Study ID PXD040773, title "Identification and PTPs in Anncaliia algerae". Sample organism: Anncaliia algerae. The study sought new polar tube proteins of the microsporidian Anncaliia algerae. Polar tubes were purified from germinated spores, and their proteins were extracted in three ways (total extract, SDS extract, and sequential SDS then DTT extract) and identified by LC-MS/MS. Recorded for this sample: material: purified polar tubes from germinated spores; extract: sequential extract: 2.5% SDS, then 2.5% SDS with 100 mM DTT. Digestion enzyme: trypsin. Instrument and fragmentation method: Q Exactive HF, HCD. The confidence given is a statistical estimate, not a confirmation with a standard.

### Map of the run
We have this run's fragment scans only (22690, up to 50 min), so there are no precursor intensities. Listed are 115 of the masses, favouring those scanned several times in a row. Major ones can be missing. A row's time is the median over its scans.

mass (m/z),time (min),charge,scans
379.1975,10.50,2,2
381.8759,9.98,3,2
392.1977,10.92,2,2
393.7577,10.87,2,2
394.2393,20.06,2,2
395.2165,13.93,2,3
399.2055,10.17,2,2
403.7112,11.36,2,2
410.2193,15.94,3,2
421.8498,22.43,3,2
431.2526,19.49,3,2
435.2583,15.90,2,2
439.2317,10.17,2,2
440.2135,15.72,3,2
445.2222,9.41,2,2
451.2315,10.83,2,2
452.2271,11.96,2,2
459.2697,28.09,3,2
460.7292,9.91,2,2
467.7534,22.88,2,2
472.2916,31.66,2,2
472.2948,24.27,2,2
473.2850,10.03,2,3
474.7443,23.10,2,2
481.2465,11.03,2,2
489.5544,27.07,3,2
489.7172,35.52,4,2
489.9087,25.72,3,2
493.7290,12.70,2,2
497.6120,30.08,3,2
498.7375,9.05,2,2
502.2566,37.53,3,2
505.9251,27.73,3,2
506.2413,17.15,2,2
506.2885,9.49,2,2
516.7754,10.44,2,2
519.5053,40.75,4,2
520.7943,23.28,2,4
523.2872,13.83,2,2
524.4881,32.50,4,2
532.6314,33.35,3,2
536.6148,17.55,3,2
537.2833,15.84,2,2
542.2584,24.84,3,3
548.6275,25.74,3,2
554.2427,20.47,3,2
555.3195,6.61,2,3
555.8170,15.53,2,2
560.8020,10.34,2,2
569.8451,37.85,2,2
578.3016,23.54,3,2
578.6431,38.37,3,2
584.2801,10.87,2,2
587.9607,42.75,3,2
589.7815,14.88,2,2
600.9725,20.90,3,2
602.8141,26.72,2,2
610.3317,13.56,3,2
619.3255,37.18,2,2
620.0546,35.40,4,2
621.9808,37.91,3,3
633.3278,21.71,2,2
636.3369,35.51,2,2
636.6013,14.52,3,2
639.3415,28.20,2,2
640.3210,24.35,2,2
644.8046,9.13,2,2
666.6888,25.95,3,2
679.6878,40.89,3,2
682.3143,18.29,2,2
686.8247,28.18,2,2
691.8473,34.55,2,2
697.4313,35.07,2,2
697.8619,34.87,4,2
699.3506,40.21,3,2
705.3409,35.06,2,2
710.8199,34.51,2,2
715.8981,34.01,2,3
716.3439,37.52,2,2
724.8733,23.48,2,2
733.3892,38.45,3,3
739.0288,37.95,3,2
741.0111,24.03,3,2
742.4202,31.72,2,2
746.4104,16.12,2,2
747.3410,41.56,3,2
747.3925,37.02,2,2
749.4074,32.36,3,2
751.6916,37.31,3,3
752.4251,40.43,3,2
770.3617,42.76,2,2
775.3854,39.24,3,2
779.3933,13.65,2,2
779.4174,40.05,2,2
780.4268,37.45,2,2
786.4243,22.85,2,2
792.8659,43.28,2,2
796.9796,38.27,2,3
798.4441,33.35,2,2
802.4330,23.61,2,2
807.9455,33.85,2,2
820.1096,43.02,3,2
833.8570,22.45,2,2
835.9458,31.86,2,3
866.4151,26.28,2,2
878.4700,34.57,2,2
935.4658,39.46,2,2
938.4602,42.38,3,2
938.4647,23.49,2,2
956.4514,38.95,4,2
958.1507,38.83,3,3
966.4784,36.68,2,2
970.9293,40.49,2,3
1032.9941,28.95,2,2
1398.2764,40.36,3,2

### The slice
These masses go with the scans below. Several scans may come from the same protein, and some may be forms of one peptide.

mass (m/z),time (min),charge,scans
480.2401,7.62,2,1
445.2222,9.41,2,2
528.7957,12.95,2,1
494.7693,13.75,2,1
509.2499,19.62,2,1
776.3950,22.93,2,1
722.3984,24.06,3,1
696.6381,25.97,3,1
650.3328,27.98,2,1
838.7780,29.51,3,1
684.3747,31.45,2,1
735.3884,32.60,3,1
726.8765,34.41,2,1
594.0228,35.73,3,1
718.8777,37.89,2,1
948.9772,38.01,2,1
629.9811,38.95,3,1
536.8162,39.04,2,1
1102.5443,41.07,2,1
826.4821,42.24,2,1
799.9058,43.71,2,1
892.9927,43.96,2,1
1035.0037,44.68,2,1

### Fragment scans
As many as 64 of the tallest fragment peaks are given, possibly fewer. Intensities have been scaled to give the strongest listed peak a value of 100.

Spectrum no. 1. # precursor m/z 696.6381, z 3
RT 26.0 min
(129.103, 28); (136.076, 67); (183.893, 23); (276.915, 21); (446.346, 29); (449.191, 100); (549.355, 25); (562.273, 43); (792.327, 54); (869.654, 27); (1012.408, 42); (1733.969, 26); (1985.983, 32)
Peptide: EEVDKDFGGVGYDDIGGC[+57.0215]R
How sure: 60%
Protein: Transitional endoplasmic reticulum ATPase (H312_01968, A0A059F104), if the peptide is right
What each peak is: 136.076 imm(Y), 449.191 y4, 562.273 y5, 792.327 y7, 1012.408 y9

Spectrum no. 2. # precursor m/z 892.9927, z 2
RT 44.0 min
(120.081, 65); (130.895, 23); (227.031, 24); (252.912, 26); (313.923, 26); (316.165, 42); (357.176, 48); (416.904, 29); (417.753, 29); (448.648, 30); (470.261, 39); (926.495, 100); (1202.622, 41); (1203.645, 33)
Peptide: LDQLIYIPLPDLESR
How sure: 90%
Protein: Transitional endoplasmic reticulum ATPase (H312_01968, A0A059F104)
What each peak is: 357.176 b3, 470.261 b4, 926.495 y8, 1202.622 y10

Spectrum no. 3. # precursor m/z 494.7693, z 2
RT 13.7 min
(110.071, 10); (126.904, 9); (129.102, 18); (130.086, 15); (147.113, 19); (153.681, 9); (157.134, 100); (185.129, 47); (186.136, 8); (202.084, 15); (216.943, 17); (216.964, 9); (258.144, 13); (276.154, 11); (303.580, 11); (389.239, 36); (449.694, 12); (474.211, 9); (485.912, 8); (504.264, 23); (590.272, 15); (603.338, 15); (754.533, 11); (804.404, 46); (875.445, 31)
Peptide: LASNVDLEK
How sure: 99%
Protein: Transitional endoplasmic reticulum ATPase (H312_01968, A0A059F104)
What each peak is: 129.102 y1-H2O, 130.086 y1-NH3, 147.113 y1, 157.134 a2, 185.129 b2, 202.084 internal SN, 258.144 y2-H2O, 276.154 y2, 389.239 y3, 504.264 y4, 603.338 y5, 804.404 y7, 875.445 y8

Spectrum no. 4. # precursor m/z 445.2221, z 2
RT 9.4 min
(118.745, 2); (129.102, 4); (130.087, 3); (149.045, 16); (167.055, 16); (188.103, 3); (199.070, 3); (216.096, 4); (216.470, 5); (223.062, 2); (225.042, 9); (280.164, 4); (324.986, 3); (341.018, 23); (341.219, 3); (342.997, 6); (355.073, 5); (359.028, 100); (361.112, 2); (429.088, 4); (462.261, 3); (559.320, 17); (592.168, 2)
Peptide: NTDPSSLR
How sure: 90%
Protein: Transitional endoplasmic reticulum ATPase (H312_01968, A0A059F104)
What each peak is: 188.103 a2, 199.070 b2-NH3, 216.096 b2, 280.164 y5^2, 462.261 y4, 559.320 y5

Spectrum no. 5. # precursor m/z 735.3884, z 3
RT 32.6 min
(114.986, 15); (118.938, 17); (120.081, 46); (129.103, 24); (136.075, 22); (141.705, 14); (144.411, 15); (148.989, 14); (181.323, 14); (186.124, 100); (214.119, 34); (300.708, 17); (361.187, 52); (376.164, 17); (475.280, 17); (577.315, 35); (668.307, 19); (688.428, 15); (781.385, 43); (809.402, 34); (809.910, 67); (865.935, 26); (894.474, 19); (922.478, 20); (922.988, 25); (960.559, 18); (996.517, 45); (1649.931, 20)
Peptide: NVFIIGATNRPDTIDSALMR
How sure: 90%
Protein: Transitional endoplasmic reticulum ATPase (H312_01968, A0A059F104)
What each peak is: 120.081 imm(F), 186.124 a2, 214.119 b2, 361.187 b3, 577.315 y5, 809.402 y15^2, 865.935 y16^2, 922.478 y17^2

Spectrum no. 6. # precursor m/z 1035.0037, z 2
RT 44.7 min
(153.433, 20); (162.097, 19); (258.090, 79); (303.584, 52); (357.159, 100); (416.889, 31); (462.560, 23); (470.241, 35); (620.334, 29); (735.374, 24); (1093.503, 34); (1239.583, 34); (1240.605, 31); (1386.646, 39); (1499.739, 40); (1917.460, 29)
Peptide: AAAPC[+57.0215]VLFFDELDSIASSR
How sure: 90%
Protein: Transitional endoplasmic reticulum ATPase (H312_01968, A0A059F104)
What each peak is: 357.159 internal PC[+57.0215]V, 470.241 internal PC[+57.0215]VL, 620.334 y6, 735.374 y7, 1239.583 y11, 1386.646 y12, 1499.739 y13

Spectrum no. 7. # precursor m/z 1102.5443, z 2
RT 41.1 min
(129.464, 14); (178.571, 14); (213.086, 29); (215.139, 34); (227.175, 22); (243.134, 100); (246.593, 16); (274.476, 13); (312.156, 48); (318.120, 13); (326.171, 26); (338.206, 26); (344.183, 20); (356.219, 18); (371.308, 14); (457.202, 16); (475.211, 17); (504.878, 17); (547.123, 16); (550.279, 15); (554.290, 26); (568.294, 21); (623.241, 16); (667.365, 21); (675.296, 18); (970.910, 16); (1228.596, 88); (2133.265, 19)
Peptide: ELIETVQYPVDYAEMYIK
How sure: 60%
Protein: Transitional endoplasmic reticulum ATPase (H312_01968, A0A059F104), if the peptide is right
What each peak is: 215.139 a2, 227.175 internal LI, 243.134 b2, 312.156 internal PVD, 326.171 internal IET-H2O, 338.206 b3-H2O, 344.183 internal IET, 356.219 b3, 554.290 y4, 568.294 b5-H2O, 667.365 b6-H2O, 675.296 internal PVDYAE, 1228.596 y10

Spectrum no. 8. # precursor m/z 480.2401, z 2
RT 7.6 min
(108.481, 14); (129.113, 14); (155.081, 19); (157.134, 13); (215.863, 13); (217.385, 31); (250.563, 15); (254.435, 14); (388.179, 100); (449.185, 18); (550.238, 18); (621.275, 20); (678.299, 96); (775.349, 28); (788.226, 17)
Peptide: LAPGATNC[+57.0215]R
How sure: 99%
Protein: Large ribosomal subunit protein eL40 domain-containing protein (H312_00910, A0A059F447)
What each peak is: 129.113 imm(R), 155.081 internal PG, 157.134 a2, 388.179 y7^2, 449.185 y3, 550.238 y4, 621.275 y5, 678.299 y6, 775.349 y7

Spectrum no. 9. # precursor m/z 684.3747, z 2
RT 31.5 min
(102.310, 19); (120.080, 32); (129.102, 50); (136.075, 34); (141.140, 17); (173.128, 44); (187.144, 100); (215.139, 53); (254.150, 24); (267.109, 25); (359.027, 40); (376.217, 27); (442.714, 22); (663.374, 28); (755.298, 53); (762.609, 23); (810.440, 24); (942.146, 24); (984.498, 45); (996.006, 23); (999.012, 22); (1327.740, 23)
Peptide: TIETLFSTVTQK
How sure: 90%
Protein: Importin N-terminal domain-containing protein (H312_01005, A0A059F3A9)
What each peak is: 120.080 imm(F), 129.102 y1-H2O, 187.144 a2, 215.139 b2, 376.217 y3, 663.374 y6, 810.440 y7

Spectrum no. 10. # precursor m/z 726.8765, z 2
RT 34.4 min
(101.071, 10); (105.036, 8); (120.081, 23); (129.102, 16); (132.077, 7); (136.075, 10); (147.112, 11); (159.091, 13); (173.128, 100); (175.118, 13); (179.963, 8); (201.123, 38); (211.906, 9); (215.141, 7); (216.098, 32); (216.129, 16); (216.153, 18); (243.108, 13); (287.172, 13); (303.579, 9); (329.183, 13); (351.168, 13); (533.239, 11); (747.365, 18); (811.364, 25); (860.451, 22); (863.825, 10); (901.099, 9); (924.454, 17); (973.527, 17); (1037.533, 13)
Peptide: TVSQLLTLMDGM[+15.9949]K
How sure: 95%
Lower-ranked matches: TVSQLLTLM[+15.9949]DGMK (confidence 5%)
The doubt is over which residue is modified.
Protein: Transitional endoplasmic reticulum ATPase (H312_01968, A0A059F104)
What each peak is under the best match: 101.071 imm(Q), 129.102 y1-H2O, 147.112 y1, 173.128 a2, 201.123 b2, 287.172 y3-CH4SO, 329.183 internal SQL, 351.168 y3, 533.239 y5-CH4SO, 747.365 y7-CH4SO, 811.364 y7, 860.451 y8-CH4SO, 924.454 y8, 1037.533 y9

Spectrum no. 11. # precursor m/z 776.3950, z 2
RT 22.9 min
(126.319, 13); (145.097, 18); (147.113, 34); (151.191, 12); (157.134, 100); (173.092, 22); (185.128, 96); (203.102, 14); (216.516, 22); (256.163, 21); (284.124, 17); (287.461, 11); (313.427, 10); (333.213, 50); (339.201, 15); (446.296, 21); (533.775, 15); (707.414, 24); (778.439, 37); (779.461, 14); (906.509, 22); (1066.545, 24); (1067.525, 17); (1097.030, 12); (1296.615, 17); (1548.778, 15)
Peptide: AIATEC[+57.0215]QANFISVK
How sure: 99%
Protein: Transitional endoplasmic reticulum ATPase (H312_01968, A0A059F104)
What each peak is: 145.097 internal AT-CO, 147.113 y1, 157.134 a2, 173.092 internal AT, 185.128 b2, 256.163 b3, 333.213 y3, 339.201 b4-H2O, 446.296 y4, 533.775 y9^2, 707.414 y6, 778.439 y7, 906.509 y8, 1066.545 y9, 1296.615 y11

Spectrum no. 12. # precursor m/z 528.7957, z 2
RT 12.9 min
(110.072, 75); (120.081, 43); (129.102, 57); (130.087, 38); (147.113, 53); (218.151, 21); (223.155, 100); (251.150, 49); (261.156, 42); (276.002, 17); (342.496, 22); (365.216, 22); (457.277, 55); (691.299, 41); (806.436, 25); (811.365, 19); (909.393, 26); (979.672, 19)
Peptide: HIYSVPVGGK
How sure: 90%
Protein: Transitional endoplasmic reticulum ATPase (H312_01968, A0A059F104)
What each peak is: 110.072 imm(H), 129.102 y1-H2O, 130.087 y1-NH3, 147.113 y1, 223.155 a2, 251.150 b2, 261.156 y3, 457.277 y5, 806.436 y8

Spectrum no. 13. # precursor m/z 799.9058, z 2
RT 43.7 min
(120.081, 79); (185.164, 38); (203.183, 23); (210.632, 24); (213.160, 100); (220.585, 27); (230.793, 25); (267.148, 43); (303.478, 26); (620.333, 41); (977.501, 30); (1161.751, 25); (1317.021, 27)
Peptide: VLFFDELDSIASSR
How sure: 60%
Protein: Transitional endoplasmic reticulum ATPase (H312_01968, A0A059F104), if the peptide is right
What each peak is: 120.081 imm(F), 185.164 a2, 213.160 b2, 620.333 y6, 977.501 y9

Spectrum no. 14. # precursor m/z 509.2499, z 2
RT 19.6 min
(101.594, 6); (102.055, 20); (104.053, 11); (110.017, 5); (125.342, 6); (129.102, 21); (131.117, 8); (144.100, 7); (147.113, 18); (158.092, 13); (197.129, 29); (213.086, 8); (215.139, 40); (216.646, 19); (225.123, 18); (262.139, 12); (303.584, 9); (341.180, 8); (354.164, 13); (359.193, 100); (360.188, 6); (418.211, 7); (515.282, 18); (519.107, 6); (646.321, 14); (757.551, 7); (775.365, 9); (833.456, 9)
Peptide: ELEMGVPDK
How sure: 99%
Protein: Transitional endoplasmic reticulum ATPase (H312_01968, A0A059F104)
What each peak is: 102.055 a1, 104.053 imm(M), 129.102 y1-H2O, 147.113 y1, 197.129 internal VP, 213.086 internal PD, 215.139 a2, 225.123 b2-H2O, 262.139 y2, 341.180 y3-H2O, 354.164 b3-H2O, 359.193 y3, 515.282 y5, 646.321 y6, 775.365 y7

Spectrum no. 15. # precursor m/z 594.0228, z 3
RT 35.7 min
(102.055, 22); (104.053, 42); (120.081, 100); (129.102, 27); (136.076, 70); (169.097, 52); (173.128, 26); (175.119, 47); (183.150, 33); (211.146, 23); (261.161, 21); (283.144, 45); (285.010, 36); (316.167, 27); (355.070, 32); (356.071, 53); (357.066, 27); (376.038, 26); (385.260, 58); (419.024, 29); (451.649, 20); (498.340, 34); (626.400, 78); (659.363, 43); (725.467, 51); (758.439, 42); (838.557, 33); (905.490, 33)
Peptide: KQLAQIMELVQLPLR
How sure: 90%
Protein: Transitional endoplasmic reticulum ATPase (H312_01968, A0A059F104)
What each peak is: 102.055 imm(E), 104.053 imm(M), 120.081 b2-H2O^2, 175.119 y1, 385.260 y3, 498.340 y4, 626.400 y5, 725.467 y6, 838.557 y7

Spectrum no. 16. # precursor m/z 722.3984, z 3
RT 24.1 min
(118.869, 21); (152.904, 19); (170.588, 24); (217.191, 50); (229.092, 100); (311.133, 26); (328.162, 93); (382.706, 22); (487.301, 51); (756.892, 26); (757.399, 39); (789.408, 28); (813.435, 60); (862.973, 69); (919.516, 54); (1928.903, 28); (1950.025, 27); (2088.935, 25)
Peptide: NNVIVIGATNRPNSIDQALR
How sure: 90%
Protein: Transitional endoplasmic reticulum ATPase (H312_01968, A0A059F104)
What each peak is: 229.092 b2, 311.133 b3-NH3, 328.162 b3, 487.301 y4, 756.892 y14^2, 757.399 y14^2 iso1, 813.435 y15^2, 862.973 y16^2, 919.516 y17^2

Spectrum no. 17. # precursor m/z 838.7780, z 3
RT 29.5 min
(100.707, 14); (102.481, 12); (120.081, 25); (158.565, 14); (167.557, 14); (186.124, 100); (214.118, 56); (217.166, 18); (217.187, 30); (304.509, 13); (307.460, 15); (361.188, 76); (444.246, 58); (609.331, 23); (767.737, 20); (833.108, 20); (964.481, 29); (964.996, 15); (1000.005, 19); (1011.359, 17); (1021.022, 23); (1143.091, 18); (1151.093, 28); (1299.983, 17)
Compared with scan 5, the neutral mass is about 310.17 Da heavier. Shared peaks include that scan's b2 and b3. Moved by the same mass, divided by the ion's charge: scan 5's y15^2 to 964.481 (y18^2 here), y16^2 to 1021.022 (y19^2 here).
Peptide: NVFIIGATNRPDTIDSALMRPGR
How sure: 60%
Protein: Transitional endoplasmic reticulum ATPase (H312_01968, A0A059F104), if the peptide is right
What each peak is: 120.081 imm(F), 186.124 a2, 214.118 b2, 361.188 b3, 444.246 y8^2, 767.737 y21^3, 833.108 parent-NH3^3, 964.481 y18^2, 1021.022 y19^2, 1151.093 y21^2

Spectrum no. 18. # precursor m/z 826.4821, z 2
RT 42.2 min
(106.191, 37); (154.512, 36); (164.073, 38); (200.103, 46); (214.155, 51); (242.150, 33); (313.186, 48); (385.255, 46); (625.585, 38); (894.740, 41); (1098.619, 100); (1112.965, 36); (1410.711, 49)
Peptide: QLAQIMELVQLPLR
How sure: 90%
Protein: Transitional endoplasmic reticulum ATPase (H312_01968, A0A059F104)
What each peak is: 200.103 internal AQ, 214.155 a2, 242.150 b2, 313.186 b3, 385.255 y3, 1098.619 y9

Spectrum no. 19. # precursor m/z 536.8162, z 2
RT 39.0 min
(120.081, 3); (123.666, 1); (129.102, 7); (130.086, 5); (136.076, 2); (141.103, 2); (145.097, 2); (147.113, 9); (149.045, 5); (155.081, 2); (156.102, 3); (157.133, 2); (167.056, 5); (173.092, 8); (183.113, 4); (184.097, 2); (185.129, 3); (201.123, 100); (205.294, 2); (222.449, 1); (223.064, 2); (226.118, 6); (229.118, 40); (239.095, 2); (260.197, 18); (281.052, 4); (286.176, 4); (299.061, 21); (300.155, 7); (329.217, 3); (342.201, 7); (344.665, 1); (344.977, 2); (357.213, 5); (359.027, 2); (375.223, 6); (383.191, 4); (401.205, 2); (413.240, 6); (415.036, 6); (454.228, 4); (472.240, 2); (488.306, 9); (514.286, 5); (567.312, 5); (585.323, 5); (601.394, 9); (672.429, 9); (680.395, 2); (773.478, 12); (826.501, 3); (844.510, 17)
Peptide: DLATAILDIK
How sure: 99%
Protein: Transitional endoplasmic reticulum ATPase (H312_01968, A0A059F104)
What each peak is: 129.102 y1-H2O, 130.086 y1-NH3, 145.097 internal AT-CO, 147.113 y1, 155.081 internal AT-H2O, 157.133 internal LA-CO, 173.092 internal AT, 185.129 internal LA, 201.123 a2, 229.118 b2, 260.197 y2, 286.176 internal LAT, 300.155 b3, 342.201 internal ILD, 357.213 y3-H2O, 375.223 y3, 383.191 b4-H2O, 401.205 b4, 413.240 internal AILD, 454.228 b5-H2O, 472.240 b5, 488.306 y4, 567.312 b6-H2O, 585.323 b6, 601.394 y5, 672.429 y6, 680.395 b7-H2O, 773.478 y7, 826.501 y8-H2O, 844.510 y8

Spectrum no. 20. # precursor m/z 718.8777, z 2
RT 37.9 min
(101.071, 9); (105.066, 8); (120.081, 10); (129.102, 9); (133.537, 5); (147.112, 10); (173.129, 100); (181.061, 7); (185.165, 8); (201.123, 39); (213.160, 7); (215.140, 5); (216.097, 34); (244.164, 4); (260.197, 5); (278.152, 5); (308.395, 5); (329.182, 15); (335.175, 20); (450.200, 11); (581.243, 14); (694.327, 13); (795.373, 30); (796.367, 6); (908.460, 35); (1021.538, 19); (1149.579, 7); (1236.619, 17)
Compared with scan 10, the neutral mass is about 16.00 Da lighter. Recurring here: that scan's b2 and y1. Shifted by that mass: that scan's y3 to 335.175, y7 to 795.373, y8 to 908.460, y9 to 1021.538.
Peptide: TVSQLLTLMDGMK
How sure: 99%
Protein: Transitional endoplasmic reticulum ATPase (H312_01968, A0A059F104)
What each peak is: 101.071 imm(Q), 129.102 y1-H2O, 147.112 y1, 173.129 a2, 201.123 b2, 215.140 internal LT, 216.097 internal SQ, 278.152 y2, 329.182 internal SQL, 335.175 y3, 450.200 y4, 581.243 y5, 694.327 y6, 795.373 y7, 908.460 y8, 1021.538 y9, 1149.579 y10, 1236.619 y11

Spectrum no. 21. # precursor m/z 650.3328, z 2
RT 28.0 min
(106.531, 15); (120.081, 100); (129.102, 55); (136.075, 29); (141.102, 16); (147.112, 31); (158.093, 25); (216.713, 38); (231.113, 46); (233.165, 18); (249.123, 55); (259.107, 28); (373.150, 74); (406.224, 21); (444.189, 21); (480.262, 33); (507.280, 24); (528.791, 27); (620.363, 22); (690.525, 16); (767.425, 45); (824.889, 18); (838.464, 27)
Peptide: EFNAAFLTTSAK
How sure: 99%
Protein: Small GTP-binding protein domain (H312_00250, A0A059F541)
What each peak is: 120.081 imm(F), 129.102 y1-H2O, 147.112 y1, 249.123 a2, 259.107 b2-H2O, 373.150 b3-H2O, 406.224 y4, 444.189 b4-H2O, 507.280 y5, 620.363 y6, 767.425 y7, 838.464 y8

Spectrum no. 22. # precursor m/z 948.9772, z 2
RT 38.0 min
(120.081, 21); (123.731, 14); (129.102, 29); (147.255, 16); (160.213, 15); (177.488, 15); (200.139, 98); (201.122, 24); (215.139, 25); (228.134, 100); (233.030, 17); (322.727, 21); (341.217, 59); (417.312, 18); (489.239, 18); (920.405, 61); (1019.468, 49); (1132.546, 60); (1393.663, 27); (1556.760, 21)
Peptide: NILYNFLVNSTEENAR
How sure: 90%
Protein: Importin N-terminal domain-containing protein (H312_01005, A0A059F3A9)
What each peak is: 120.081 imm(F), 200.139 a2, 228.134 b2, 341.217 b3, 489.239 y4, 920.405 y8, 1019.468 y9, 1132.546 y10, 1393.663 y12

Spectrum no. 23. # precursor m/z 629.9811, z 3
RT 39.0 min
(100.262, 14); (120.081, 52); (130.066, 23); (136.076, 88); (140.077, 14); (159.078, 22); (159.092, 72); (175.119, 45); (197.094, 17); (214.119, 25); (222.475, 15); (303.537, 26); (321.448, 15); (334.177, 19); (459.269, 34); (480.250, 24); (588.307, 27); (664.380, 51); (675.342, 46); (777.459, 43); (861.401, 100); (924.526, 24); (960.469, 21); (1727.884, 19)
Peptide: GPELLTMWVGESEANVR
How sure: 90%
Protein: Transitional endoplasmic reticulum ATPase (H312_01968, A0A059F104)
What each peak is: 159.092 imm(W), 175.119 y1, 214.119 internal NV, 459.269 y4, 588.307 y5, 675.342 y6, 861.401 y8, 960.469 y9

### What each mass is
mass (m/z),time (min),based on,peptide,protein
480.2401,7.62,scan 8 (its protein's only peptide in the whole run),LAPGATNC[+57.0215]R,Large ribosomal subunit protein eL40 domain-containing protein (A0A059F447) (rests on one peptide)
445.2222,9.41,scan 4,NTDPSSLR,Transitional endoplasmic reticulum ATPase (A0A059F104)
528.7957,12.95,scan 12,HIYSVPVGGK,Transitional endoplasmic reticulum ATPase (A0A059F104)
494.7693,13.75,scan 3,LASNVDLEK,Transitional endoplasmic reticulum ATPase (A0A059F104)
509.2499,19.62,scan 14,ELEMGVPDK,Transitional endoplasmic reticulum ATPase (A0A059F104)
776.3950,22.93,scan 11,AIATEC[+57.0215]QANFISVK,Transitional endoplasmic reticulum ATPase (A0A059F104)
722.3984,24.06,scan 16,NNVIVIGATNRPNSIDQALR,Transitional endoplasmic reticulum ATPase (A0A059F104)
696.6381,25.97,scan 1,EEVDKDFGGVGYDDIGGC[+57.0215]R (uncertain),"Transitional endoplasmic reticulum ATPase (A0A059F104), if the peptide is right"
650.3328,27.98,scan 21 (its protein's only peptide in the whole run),EFNAAFLTTSAK,Small GTP-binding protein domain (A0A059F541) (rests on one peptide)
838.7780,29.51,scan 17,NVFIIGATNRPDTIDSALMRPGR (uncertain),"Transitional endoplasmic reticulum ATPase (A0A059F104), if the peptide is right"
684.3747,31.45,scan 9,TIETLFSTVTQK,Importin N-terminal domain-containing protein (A0A059F3A9)
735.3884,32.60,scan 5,NVFIIGATNRPDTIDSALMR,Transitional endoplasmic reticulum ATPase (A0A059F104)
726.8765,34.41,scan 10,TVSQLLTLMDGM[+15.9949]K (site uncertain),Transitional endoplasmic reticulum ATPase (A0A059F104)
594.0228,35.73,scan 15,KQLAQIMELVQLPLR,Transitional endoplasmic reticulum ATPase (A0A059F104)
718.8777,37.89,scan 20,TVSQLLTLMDGMK,Transitional endoplasmic reticulum ATPase (A0A059F104)
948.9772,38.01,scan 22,NILYNFLVNSTEENAR,Importin N-terminal domain-containing protein (A0A059F3A9)
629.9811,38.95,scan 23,GPELLTMWVGESEANVR,Transitional endoplasmic reticulum ATPase (A0A059F104)
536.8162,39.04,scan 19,DLATAILDIK,Transitional endoplasmic reticulum ATPase (A0A059F104)
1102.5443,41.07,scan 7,ELIETVQYPVDYAEMYIK (uncertain),"Transitional endoplasmic reticulum ATPase (A0A059F104), if the peptide is right"
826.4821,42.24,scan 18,QLAQIMELVQLPLR,Transitional endoplasmic reticulum ATPase (A0A059F104)
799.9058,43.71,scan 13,VLFFDELDSIASSR (uncertain),"Transitional endoplasmic reticulum ATPase (A0A059F104), if the peptide is right"
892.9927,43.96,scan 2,LDQLIYIPLPDLESR,Transitional endoplasmic reticulum ATPase (A0A059F104)
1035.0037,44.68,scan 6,AAAPC[+57.0215]VLFFDELDSIASSR,Transitional endoplasmic reticulum ATPase (A0A059F104)

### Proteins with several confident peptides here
- Scans 2, 3, 4, 5, 6, 10, 11, 12, 14, 15, 16, 18, 19, 20 and 23: 14 peptides of Transitional endoplasmic reticulum ATPase (H312_01968, A0A059F104). These scans cover residues 10-19, 149-158, 214-228, 327-339, 342-361, 369-377, 393-401, 461-468, 533-563, 571-589, 618-637 and 641-655 of its 768 residues. Scans 1, 7, 13 and 17 may belong here too.
- Scans 9 and 22: 2 peptides of Importin N-terminal domain-containing protein (H312_01005, A0A059F3A9). These scans cover residues 390-405 and 582-593 of its 921 residues.